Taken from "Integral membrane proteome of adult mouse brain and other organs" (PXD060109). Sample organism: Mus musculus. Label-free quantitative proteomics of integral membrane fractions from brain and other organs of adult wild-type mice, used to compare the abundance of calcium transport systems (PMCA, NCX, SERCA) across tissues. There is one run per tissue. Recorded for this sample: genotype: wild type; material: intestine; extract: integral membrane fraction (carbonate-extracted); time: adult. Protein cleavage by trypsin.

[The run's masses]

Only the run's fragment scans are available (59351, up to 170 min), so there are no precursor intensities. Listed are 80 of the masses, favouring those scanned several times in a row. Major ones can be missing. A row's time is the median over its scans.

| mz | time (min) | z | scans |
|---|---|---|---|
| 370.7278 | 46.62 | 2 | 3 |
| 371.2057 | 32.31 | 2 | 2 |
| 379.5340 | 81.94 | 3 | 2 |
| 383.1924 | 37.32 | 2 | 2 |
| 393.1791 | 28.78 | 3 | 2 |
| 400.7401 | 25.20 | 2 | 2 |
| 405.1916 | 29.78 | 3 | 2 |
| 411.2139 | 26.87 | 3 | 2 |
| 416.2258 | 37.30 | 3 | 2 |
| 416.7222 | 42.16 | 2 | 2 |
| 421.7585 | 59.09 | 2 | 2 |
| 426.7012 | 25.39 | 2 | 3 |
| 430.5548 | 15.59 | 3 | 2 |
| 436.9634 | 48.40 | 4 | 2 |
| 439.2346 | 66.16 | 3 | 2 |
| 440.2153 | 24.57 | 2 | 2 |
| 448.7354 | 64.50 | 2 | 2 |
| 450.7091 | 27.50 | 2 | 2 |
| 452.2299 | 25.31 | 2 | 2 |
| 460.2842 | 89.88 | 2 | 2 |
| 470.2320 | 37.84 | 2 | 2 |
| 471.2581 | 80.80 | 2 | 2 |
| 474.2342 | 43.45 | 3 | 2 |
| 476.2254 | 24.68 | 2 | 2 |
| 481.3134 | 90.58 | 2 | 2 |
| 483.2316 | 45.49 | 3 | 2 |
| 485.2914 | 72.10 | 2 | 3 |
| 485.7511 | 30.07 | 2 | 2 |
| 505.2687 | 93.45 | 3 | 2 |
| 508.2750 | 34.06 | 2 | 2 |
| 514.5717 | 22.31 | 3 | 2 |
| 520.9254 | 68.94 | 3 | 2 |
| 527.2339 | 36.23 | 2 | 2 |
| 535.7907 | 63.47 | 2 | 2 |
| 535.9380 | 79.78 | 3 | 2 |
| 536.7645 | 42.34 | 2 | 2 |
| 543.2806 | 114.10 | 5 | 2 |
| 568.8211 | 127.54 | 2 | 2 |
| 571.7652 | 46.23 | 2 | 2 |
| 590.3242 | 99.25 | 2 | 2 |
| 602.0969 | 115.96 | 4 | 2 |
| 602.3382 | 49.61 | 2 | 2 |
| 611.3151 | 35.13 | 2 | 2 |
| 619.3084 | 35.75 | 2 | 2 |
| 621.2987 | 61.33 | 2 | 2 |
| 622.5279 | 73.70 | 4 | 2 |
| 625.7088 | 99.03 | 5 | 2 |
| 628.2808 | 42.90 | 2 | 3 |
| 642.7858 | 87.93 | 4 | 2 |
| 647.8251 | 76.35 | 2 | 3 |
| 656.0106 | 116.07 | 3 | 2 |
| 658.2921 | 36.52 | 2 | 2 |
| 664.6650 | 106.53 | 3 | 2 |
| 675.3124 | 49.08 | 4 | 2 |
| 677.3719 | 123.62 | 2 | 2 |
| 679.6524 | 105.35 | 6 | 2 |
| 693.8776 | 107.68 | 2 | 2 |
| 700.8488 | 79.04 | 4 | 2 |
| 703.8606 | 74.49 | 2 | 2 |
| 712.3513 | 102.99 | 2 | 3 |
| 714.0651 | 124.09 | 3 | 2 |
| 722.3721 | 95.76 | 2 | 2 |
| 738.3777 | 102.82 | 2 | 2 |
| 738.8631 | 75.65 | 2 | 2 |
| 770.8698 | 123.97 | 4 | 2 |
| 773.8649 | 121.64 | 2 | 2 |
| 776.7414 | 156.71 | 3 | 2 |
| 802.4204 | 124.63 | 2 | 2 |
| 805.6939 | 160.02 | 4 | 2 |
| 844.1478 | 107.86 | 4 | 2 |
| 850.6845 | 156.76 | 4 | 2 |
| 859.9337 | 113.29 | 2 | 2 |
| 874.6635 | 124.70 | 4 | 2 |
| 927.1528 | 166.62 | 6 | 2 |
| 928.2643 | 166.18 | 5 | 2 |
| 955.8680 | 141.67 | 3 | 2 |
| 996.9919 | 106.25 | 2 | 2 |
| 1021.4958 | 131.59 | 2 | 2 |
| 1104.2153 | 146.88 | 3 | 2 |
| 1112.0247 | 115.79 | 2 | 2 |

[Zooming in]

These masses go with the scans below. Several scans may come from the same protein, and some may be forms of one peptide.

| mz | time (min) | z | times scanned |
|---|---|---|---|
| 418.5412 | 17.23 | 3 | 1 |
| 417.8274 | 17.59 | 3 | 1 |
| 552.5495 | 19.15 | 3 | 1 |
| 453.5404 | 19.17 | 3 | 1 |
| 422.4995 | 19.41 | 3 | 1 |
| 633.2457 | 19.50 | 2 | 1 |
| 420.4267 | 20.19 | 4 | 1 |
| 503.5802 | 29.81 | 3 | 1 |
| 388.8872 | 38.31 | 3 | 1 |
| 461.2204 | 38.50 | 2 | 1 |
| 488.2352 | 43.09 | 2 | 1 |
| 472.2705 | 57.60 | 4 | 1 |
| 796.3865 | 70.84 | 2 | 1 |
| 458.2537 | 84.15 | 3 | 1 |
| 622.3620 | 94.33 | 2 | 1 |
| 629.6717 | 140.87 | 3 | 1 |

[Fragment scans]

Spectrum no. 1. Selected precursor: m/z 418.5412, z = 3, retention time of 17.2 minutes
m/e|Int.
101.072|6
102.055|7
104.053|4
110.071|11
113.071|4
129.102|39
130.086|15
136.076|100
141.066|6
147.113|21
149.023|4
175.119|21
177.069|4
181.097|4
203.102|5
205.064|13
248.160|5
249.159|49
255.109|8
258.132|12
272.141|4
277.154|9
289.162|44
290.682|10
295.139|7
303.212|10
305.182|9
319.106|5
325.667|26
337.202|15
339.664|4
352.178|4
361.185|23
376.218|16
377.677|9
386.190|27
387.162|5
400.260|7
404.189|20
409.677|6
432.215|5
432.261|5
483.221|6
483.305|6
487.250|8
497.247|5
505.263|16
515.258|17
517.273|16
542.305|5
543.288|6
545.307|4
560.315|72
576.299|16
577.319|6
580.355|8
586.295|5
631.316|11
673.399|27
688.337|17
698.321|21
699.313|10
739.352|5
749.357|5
Fragment ions: y1 147.113, y2 248.160, y3 305.182, y4 376.218, y5 505.263, y6 576.299, b4 515.258, b4^2+ 258.132, b5^2+ 339.664, b6 749.357, y1-H2O 129.102, y1-NH3 130.086, y5-H2O 487.250, b4-H2O 497.247, Imm-E 102.055, Imm-Y 136.076
Match: RKDDYAEAGTK
Confidence: 0.99
Next best: none in contention
Protein: Leucine-rich repeat transmembrane protein FLRT3 (Flrt3, Q8BGT1)
Probable co-eluting peptide: M(ox)GNLDNR (2+, m/z 418.19): y1 175.119, b2 205.064, y2 289.162, b3 319.106, y3 404.189, y4 517.273, y5 631.316, y6 688.337

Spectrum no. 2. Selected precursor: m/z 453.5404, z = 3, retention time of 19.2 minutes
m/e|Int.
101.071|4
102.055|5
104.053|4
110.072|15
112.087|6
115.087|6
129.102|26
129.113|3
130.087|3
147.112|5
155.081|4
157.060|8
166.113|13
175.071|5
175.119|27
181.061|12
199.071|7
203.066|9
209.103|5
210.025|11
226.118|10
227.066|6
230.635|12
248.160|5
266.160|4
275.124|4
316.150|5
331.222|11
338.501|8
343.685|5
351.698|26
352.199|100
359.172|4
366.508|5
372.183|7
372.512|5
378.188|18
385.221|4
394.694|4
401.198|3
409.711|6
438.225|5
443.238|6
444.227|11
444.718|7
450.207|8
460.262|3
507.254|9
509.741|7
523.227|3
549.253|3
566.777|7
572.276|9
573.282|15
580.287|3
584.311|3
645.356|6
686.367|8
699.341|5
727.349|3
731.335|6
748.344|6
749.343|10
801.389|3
Fragment ions: y2 248.160, y3 385.221, y5 584.311, y6 699.341, y10^2+ 566.777, y10^3+ 378.188, b2 227.066, y1-H2O 102.055, y9-NH3^2+ 509.741, a2 199.071, Imm-Q 101.071, Imm-H 110.072
Match: (pyro)-QDPQAHDAQHKT
Confidence: 0.90
Next best: none in contention
Protein: LysM and putative peptidoglycan-binding domain-containing protein 3 (Lysmd3, Q99LE3)

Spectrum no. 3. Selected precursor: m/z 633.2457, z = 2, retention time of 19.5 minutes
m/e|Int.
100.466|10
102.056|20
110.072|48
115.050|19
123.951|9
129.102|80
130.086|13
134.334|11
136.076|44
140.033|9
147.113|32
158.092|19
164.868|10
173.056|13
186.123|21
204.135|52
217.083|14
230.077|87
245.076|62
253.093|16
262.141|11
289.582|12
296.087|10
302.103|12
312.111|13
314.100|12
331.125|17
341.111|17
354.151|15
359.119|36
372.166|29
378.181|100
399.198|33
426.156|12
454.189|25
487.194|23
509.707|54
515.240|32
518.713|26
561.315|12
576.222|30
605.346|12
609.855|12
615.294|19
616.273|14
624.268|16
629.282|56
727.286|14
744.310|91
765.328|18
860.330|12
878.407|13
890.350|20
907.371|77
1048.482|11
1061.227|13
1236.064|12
Fragment ions: y1 147.113, y2 204.135, y3 378.181, y4 515.240, y5 629.282, y6 744.310, y7 907.371, y7^2+ 454.189, y8^2+ 518.713, y9^2+ 576.222, b2 115.050, b3 230.077, b4 359.119, y1-H2O 129.102, y1-NH3 130.086, y2-H2O 186.123, y6-NH3 727.286, y7-NH3 890.350, y8-H2O^2+ 509.707, b4-H2O 341.111, a4 331.125, int. GD 173.056, int. DE-CO 217.083, int. DE 245.076, int. HC(pam) 312.111, int. NHC(pam) 426.156, Imm-E 102.056, Imm-H 110.072, Imm-Y 136.076
Match: GGDEYDNHC(pam)GK
Confidence: 0.90
Next best: none in contention
Protein: Cation-dependent mannose-6-phosphate receptor (M6pr, P24668)

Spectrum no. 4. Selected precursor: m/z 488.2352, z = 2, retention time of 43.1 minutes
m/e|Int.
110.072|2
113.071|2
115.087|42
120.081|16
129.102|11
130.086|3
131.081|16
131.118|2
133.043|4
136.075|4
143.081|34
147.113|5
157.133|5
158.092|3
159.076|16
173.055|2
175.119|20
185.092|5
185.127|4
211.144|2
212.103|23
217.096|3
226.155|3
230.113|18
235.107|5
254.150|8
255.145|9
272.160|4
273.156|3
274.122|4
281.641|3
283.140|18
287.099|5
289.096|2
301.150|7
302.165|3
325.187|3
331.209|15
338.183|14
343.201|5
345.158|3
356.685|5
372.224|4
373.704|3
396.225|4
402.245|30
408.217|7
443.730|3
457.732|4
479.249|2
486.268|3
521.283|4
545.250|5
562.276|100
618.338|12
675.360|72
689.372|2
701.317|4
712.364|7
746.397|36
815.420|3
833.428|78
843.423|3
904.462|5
Fragment ions: no assignments
Match: no reliable match

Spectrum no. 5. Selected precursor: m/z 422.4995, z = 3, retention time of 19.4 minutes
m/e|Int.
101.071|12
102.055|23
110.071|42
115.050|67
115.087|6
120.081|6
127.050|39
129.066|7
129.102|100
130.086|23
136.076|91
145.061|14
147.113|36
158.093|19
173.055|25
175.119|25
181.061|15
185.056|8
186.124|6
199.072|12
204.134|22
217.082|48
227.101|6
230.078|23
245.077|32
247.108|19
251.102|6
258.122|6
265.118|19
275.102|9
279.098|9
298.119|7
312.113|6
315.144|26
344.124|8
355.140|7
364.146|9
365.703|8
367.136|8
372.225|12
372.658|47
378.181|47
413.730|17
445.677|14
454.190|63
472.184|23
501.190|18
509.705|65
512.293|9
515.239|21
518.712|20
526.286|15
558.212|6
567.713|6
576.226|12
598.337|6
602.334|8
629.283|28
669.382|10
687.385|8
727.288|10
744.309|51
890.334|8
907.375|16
Same neutral mass as scan 3, at another charge and at about the same time. Shared peaks include scan 3's y3, y4, y5, y6, y7, y7^2+, y8^2+ and y9^2+.
Fragment ions: y1 147.113, y2 204.134, y3 378.181, y4 515.239, y4^2+ 258.122, y5 629.283, y5^2+ 315.144, y6 744.309, y6^2+ 372.658, y7 907.375, y7^2+ 454.190, y8^2+ 518.712, y9^2+ 576.226, b2 115.050, b3 230.078, y1-H2O 129.102, y1-NH3 130.086, y2-H2O 186.124, y6-NH3 727.288, y6-NH3^2+ 364.146, y7-NH3^2+ 445.677, y8-H2O^2+ 509.705, y9-NH3^2+ 567.713, int. GD-CO 145.061, int. GD 173.055, int. DE-CO 217.082, int. DE 245.077, int. YD-CO 251.102, int. YD 279.098, int. HC(pam) 312.113, int. DNH 367.136, Imm-E 102.055, Imm-H 110.071, Imm-Y 136.076
Match: GGDEYDNHC(pam)GK
Confidence: 0.90
Next best: none in contention
Protein: Cation-dependent mannose-6-phosphate receptor (M6pr, P24668)

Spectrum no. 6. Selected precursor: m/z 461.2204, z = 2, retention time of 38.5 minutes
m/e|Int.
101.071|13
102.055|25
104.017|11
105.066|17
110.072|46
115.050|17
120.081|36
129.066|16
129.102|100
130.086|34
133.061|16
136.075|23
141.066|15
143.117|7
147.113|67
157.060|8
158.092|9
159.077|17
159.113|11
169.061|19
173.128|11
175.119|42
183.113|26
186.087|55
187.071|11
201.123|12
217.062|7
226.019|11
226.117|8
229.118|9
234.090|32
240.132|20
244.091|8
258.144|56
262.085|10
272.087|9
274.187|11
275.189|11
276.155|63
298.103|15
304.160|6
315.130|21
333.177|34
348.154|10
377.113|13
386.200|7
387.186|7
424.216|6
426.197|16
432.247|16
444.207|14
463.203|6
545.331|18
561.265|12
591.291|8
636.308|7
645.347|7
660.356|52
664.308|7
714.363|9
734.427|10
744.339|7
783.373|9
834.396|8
Fragment ions: y1 147.113, y2 276.155, y3 333.177, y4 432.247, y5 545.331, y6 660.356, y7 834.396, b2 262.085, b3 377.113, y1-H2O 129.102, y1-NH3 130.086, y2-H2O 258.144, a2 234.090, Imm-E 102.055
Match: SC(pam)DLVGEK
Confidence: 0.85
Next best: none in contention
Protein: Cation-dependent mannose-6-phosphate receptor (M6pr, P24668)

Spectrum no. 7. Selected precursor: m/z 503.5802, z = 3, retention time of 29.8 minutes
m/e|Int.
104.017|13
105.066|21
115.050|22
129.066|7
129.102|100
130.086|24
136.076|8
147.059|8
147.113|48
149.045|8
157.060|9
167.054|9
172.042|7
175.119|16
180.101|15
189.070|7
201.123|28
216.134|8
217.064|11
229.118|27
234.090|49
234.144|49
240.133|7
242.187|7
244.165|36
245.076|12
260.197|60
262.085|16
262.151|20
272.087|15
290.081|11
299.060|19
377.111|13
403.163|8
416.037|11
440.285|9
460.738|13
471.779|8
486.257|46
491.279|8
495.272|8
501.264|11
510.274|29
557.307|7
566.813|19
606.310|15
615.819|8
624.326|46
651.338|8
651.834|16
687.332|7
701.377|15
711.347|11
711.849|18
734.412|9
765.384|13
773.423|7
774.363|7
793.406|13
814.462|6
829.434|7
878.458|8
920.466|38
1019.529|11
Relative to scan 6, the neutral mass is about 587.29 Da heavier. Shared peaks include scan 6's b2, b3 and y1. Shifted by that mass: that scan's y3 to 920.466 (y8 here), y4 to 1019.529 (y9 here).
Fragment ions: y1 147.113, y2 234.144, y4 491.279, y5 606.310, y6 734.412, y8 920.466, y8^2+ 460.738, y9 1019.529, y9^2+ 510.274, y10^2+ 566.813, y11^2+ 624.326, y12^2+ 711.347, b2 262.085, b3 377.111, y1-H2O 129.102, y1-NH3 130.086, y2-H2O 216.134, y9-H2O^2+ 501.264, y11-NH3^2+ 615.819, a2 234.090, int. C(pam)DL 403.163, y12^2+ 13C 711.849
Match: SC(pam)DLVGEKDKESK
Confidence: 0.90
Next best: none in contention
Protein: Cation-dependent mannose-6-phosphate receptor (M6pr, P24668)

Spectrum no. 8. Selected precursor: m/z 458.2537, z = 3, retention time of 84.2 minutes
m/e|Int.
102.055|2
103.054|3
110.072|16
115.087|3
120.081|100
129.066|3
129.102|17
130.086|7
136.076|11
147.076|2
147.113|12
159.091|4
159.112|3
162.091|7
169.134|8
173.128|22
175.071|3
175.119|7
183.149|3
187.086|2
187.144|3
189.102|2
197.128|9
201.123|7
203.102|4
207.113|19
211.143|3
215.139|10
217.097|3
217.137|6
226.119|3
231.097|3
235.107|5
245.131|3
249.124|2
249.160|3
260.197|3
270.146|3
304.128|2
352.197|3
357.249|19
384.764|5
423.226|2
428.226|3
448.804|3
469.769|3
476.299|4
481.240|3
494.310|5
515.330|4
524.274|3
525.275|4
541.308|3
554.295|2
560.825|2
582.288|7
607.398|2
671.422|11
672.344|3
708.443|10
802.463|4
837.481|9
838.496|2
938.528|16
Fragment ions: y1 147.113, y2 260.197, y3 357.249, y4 494.310, y5 607.398, y6 708.443, y7 837.481, y8 938.528, y8^2+ 469.769, b2 235.107, y1-H2O 129.102, y1-NH3 130.086, y4-H2O 476.299, y10-H2O^2+ 560.825, b2-H2O 217.097, b3-H2O 304.128, a2 207.113, int. SS-CO 147.076, int. SL-CO 173.128, int. SS 175.071, int. PL-CO 183.149, int. LT-CO 187.144, int. LT-H2O 197.128, int. SL 201.123, int. TE-CO 203.102, int. PL 211.143, int. LT 215.139, int. TE 231.097, int. TLH 352.197, int. ETLH 481.240, Imm-E 102.055, Imm-H 110.072, Imm-F 120.081
Match: FSSLTETLHPLK
Confidence: 0.99
Next best: none in contention
Protein: LysM and putative peptidoglycan-binding domain-containing protein 3 (Lysmd3, Q99LE3)

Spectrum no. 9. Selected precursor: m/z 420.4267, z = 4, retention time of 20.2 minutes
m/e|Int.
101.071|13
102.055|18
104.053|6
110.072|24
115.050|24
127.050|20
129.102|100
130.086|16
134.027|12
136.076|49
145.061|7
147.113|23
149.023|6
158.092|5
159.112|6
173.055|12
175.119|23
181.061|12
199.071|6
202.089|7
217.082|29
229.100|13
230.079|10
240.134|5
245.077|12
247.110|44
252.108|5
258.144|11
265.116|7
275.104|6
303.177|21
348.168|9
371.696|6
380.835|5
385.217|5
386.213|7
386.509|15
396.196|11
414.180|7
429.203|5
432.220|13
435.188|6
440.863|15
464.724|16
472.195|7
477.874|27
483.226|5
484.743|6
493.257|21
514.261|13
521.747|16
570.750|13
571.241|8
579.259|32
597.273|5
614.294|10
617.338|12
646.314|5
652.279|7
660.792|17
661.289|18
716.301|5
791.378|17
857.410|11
Relative to scan 3, the neutral mass is about 413.20 Da heavier. Recurring here: scan 3's b2 and b3. Moved by the same mass, divided by the ion's charge: that scan's y2 to 617.338 (y5 here), y3 to 791.378 (y6 here), y7^2+ to 660.792 (y10^2+ here).
Fragment ions: y1 175.119, y2 303.177, y3 432.220, y5 617.338, y6 791.378, y6^2+ 396.196, y7^2+ 464.724, y8^2+ 521.747, y8^3+ 348.168, y9^2+ 579.259, y9^3+ 386.509, y10^2+ 660.792, y10^3+ 440.863, b2 115.050, b3 230.079, y1-NH3 158.092, y9-NH3^2+ 570.750, y10-NH3^2+ 652.279, y11-H2O^2+ 716.301, Imm-Q 101.071, Imm-E 102.055, Imm-H 110.072, Imm-Y 136.076, y10^2+ 13C 661.289
Match: GGDEYDNHC(pam)GKEQR
Confidence: 0.90
Next best: none in contention
Protein: Cation-dependent mannose-6-phosphate receptor (M6pr, P24668)

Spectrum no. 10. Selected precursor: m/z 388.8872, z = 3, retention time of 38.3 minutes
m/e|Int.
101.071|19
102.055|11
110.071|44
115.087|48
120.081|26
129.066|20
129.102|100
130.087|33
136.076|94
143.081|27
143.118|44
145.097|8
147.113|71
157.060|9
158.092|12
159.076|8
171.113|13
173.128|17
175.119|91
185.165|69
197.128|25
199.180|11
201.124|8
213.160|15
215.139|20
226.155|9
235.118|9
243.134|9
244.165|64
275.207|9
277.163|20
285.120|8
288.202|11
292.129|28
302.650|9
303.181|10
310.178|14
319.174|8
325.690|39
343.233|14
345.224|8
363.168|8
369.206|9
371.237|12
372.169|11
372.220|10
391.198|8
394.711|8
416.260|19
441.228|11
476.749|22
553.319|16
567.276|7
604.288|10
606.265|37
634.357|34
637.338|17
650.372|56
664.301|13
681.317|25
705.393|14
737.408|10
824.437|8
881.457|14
Fragment ions: y1 175.119, y2 303.181, y3 416.260, y4 553.319, y4^2+ 277.163, y5 650.372, y5^2+ 325.690, y6 737.408, y6^2+ 369.206, y7 824.437, y8 881.457, y8^2+ 441.228, y9^2+ 476.749, b2 213.160, y1-NH3 158.092, a2 185.165, Imm-Q 101.071, Imm-H 110.071
Match: IVAGSSPHLQR
Confidence: 0.99
Next best: none in contention
Protein: Peroxisome assembly protein 12 (Pex12, Q8VC48)

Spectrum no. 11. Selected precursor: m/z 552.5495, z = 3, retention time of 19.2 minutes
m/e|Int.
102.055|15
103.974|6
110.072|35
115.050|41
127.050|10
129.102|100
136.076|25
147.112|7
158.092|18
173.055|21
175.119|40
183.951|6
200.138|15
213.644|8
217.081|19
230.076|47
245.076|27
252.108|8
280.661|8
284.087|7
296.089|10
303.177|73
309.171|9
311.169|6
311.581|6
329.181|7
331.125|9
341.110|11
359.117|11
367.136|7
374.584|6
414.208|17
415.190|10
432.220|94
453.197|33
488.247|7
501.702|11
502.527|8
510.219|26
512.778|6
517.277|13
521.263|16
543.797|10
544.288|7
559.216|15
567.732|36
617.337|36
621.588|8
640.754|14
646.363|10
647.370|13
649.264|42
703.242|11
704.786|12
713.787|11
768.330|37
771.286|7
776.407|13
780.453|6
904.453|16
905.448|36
Against scan 9, this peptide measures about 23.05 Da lighter. Recurring here: that scan's b2, b3, y1, y2, y3 and y5. Shifted by that mass, divided by the ion's charge: scan 9's y6 to 768.330, y7^2+ to 453.197, y8^2+ to 510.219, y9^2+ to 567.732, y10^2+ to 649.264.
Fragment ions: y1 175.119, y2 303.177, y3 432.220, y4^2+ 280.661, y5 617.337, y5^2+ 309.171, y6 768.330, y7^2+ 453.197, y8^2+ 510.219, y9^2+ 567.732, y10^2+ 649.264, y11^2+ 713.787, b2 115.050, b3 230.076, b4 359.117, y1-NH3 158.092, y3-H2O 414.208, y3-NH3 415.190, y8-NH3^2+ 501.702, y9-NH3^2+ 559.216, y10-NH3^2+ 640.754, y11-H2O^2+ 704.786, b4-H2O 341.110, a4 331.125, int. GD 173.055, int. DE-CO 217.081, int. DE 245.076, int. NH 252.108, int. DNH 367.136, Imm-E 102.055, Imm-H 110.072, Imm-Y 136.076
Match: GGDEYDNHC(triox)GKEQR
Confidence: 0.90
Next best: none in contention
Protein: Cation-dependent mannose-6-phosphate receptor (M6pr, P24668)

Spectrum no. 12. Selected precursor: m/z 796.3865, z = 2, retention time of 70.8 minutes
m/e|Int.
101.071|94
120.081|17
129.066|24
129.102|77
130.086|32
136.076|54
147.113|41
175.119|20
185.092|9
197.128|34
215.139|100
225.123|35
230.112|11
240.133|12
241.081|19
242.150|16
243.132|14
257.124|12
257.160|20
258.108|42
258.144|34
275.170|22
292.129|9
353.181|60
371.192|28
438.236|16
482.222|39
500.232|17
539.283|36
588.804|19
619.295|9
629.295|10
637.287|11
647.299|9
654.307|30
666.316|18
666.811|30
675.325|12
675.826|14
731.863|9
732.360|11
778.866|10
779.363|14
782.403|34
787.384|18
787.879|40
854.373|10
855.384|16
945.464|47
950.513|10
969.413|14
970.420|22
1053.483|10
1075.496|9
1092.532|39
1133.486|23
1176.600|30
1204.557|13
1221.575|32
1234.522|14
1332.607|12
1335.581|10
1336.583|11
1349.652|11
Fragment ions: y1 147.113, y2 275.170, y3 438.236, y4 539.283, y5 654.307, y6 782.403, y7 945.464, y8 1092.532, y9 1221.575, y10 1349.652, y10^2+ 675.325, y11^2+ 731.863, b2 243.132, b3 371.192, b4 500.232, b5 647.299, b8 1053.483, y1-H2O 129.102, y1-NH3 130.086, y2-H2O 257.160, y2-NH3 258.144, y5-NH3 637.287, y8-NH3 1075.496, y9-NH3 1204.557, y10-NH3 1332.607, y10-H2O^2+ 666.316, y10-NH3^2+ 666.811, b2-H2O 225.123, b3-H2O 353.181, b4-H2O 482.222, b5-H2O 629.295, a2 215.139, precursor-H2O^2+ 787.384, precursor-NH3^2+ 787.879, int. QE-CO 230.112, int. LQ 242.150, int. QE 258.108, int. YQ 292.129, Imm-Q 101.071, Imm-F 120.081, Imm-Y 136.076, y10^2+ 13C 675.826, y11^2+ 13C 732.360
Match: ELQEFYKDTYQK
Confidence: 0.99
Next best: none in contention
Protein: CD9 antigen (Cd9, P40240)

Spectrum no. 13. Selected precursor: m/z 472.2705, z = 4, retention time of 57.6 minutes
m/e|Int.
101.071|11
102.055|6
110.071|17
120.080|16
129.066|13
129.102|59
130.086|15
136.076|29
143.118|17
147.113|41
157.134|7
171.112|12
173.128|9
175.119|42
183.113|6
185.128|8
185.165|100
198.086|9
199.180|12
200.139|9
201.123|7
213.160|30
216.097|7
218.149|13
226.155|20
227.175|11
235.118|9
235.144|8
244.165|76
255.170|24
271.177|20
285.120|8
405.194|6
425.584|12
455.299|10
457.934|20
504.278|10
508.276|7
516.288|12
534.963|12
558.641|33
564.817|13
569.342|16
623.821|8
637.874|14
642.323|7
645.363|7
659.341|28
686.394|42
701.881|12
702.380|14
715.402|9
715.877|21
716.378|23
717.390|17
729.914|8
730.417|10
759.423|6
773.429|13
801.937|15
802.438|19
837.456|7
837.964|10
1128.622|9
Relative to scan 10, the neutral mass is about 721.41 Da heavier. Shared peaks include that scan's b2. Moved by the same mass, divided by the ion's charge: that scan's y4^2+ to 637.874 (y12^2+ here), y5^2+ to 686.394 (y13^2+ here), y6^2+ to 729.914 (y14^2+ here), y8^2+ to 801.937 (y16^2+ here), y9^2+ to 837.456 (y17^2+ here).
Fragment ions: y1 147.113, y2 244.165, y11^2+ 569.342, y12^2+ 637.874, y12^3+ 425.584, y13^2+ 686.394, y13^3+ 457.934, y14^2+ 729.914, y15^2+ 773.429, y16^2+ 801.937, y16^3+ 534.963, y17^2+ 837.456, y17^3+ 558.641, b2 213.160, y1-H2O 129.102, y1-NH3 130.086, y2-H2O 226.155, b11-H2O 1128.622, b11-H2O^2+ 564.817, a2 185.165, int. AG 129.066, int. VA-CO 143.118, int. VA 171.112, int. AGS-H2O 198.086, int. AGS 216.097, int. PH 235.118, Imm-Q 101.071, Imm-H 110.071, y14^2+ 13C 730.417, y16^2+ 13C 802.438, y17^2+ 13C 837.964
Match: IVAGSSPHLQRPASAGLPK
Confidence: 0.99
Next best: none in contention
Protein: Peroxisome assembly protein 12 (Pex12, Q8VC48)

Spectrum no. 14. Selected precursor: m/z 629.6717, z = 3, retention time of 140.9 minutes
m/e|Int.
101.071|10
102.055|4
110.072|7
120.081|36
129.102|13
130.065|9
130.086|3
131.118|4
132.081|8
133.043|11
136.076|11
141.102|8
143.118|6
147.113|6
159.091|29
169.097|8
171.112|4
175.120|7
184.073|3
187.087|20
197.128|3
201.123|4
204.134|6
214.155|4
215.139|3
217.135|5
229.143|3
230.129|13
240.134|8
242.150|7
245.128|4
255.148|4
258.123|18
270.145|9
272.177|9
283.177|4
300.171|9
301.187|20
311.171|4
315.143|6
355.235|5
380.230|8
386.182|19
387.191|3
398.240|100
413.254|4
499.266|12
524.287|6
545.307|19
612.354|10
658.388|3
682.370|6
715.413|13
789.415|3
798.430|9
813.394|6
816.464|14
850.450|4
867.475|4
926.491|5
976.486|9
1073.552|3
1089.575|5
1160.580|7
Fragment ions: no assignments
Match: no confident match

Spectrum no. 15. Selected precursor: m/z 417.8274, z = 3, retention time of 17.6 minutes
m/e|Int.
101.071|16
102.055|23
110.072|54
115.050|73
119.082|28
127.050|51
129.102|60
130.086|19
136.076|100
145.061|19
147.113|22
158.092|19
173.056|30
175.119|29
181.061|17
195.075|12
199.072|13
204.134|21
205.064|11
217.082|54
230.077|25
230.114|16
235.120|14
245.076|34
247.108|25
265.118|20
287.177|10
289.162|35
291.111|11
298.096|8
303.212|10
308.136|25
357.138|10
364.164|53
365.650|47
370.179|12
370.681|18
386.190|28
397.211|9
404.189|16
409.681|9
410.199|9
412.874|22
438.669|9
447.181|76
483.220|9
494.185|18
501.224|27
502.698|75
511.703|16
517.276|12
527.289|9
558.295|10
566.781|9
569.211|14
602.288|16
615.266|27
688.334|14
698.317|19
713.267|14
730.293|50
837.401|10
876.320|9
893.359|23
Compared with scan 5, the neutral mass is about 14.02 Da lighter. The peaks in common include that scan's b2, b3, y1 and y2. Shifted by that mass, divided by the ion's charge: that scan's y3 to 364.164, y4 to 501.224, y5 to 615.266, y5^2+ to 308.136, y6 to 730.293.
Fragment ions: y1 147.113, y2 204.134, y3 364.164, y4 501.224, y5 615.266, y5^2+ 308.136, y6 730.293, y6^2+ 365.650, y7 893.359, y7^2+ 447.181, y8^2+ 511.703, y9^2+ 569.211, b2 115.050, b3 230.077, y1-H2O 129.102, y1-NH3 130.086, y6-NH3 713.267, y6-NH3^2+ 357.138, y7-NH3^2+ 438.669, y8-H2O^2+ 502.698, int. GD-CO 145.061, int. GD 173.056, int. DE-CO 217.082, int. DE 245.076, int. HC(cam) 298.096, Imm-E 102.055, Imm-H 110.072, Imm-Y 136.076
Match: GGDEYDNHC(cam)GK
Confidence: 0.99
Next best: none in contention
Protein: Cation-dependent mannose-6-phosphate receptor (M6pr, P24668)

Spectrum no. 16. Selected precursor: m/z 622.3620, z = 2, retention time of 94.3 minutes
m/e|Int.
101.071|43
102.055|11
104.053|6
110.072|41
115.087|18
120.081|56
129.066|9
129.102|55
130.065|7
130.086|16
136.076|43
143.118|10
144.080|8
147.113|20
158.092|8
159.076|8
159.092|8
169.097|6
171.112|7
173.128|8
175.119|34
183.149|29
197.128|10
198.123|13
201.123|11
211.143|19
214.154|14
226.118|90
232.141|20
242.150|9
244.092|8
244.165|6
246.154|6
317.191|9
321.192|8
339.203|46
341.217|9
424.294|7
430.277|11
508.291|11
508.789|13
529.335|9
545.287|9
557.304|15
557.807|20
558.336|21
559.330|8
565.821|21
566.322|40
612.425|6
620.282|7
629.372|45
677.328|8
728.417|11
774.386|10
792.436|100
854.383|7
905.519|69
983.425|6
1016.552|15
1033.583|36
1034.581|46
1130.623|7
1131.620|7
Fragment ions: y1 175.119, y2 246.154, y3 317.191, y4 430.277, y5 558.336, y6 629.372, y7 792.436, y8 905.519, y9 1033.583, y10 1130.623, y10^2+ 565.821, b2 211.143, b3 339.203, y1-NH3 158.092, y9-NH3 1016.552, y10-NH3^2+ 557.304, b3-H2O 321.192, a2 183.149, int. PQ-CO 198.123, int. QI-CO 214.154, int. PQ 226.118, int. QI 242.150, Imm-Q 101.071, Imm-Y 136.076, y10-NH3^2+ 13C 557.807, y9 13C 1034.581, y10 13C 1131.620
Match: LPQIYAQLAAR
Confidence: 0.99
Next best: none in contention
Protein: Solute carrier family 66 member 3 (Slc66a3, Q8C6U2)

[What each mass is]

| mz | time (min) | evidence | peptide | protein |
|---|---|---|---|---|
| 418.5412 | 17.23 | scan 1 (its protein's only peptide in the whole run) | RKDDYAEAGTK | Flrt3 (rests on one peptide) |
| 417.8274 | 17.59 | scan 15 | GGDEYDNHC(cam)GK | M6pr |
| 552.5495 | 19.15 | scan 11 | GGDEYDNHC(triox)GKEQR | M6pr |
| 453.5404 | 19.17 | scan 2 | (pyro)-QDPQAHDAQHKT | Lysmd3 |
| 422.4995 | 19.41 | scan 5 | GGDEYDNHC(pam)GK | M6pr |
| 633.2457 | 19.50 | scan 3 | GGDEYDNHC(pam)GK | M6pr |
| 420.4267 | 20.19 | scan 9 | GGDEYDNHC(pam)GKEQR | M6pr |
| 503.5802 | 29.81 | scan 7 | SC(pam)DLVGEKDKESK | M6pr |
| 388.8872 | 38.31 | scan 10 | IVAGSSPHLQR | Pex12 |
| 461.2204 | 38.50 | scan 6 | SC(pam)DLVGEK | M6pr |
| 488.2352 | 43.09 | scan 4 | unknown | - |
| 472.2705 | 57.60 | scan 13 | IVAGSSPHLQRPASAGLPK | Pex12 |
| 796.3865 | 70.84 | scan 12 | ELQEFYKDTYQK | Cd9 |
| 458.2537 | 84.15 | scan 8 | FSSLTETLHPLK | Lysmd3 |
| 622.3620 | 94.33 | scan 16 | LPQIYAQLAAR | Slc66a3 |
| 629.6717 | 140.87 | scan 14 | unknown | - |

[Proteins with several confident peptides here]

- Scans 2 and 8: 2 peptides of LysM and putative peptidoglycan-binding domain-containing protein 3 (Lysmd3, Q99LE3). These scans cover residues 114-125 and 294-305 of its 305 residues.
- Scans 3, 5, 6, 7, 9, 11 and 15: 4 peptides of Cation-dependent mannose-6-phosphate receptor (M6pr, P24668). These scans cover residues 32-44 and 125-138 of its 278 residues.
- Scans 10 and 13: 2 peptides of Peroxisome assembly protein 12 (Pex12, Q8VC48). These scans cover residues 92-110 of its 359 residues.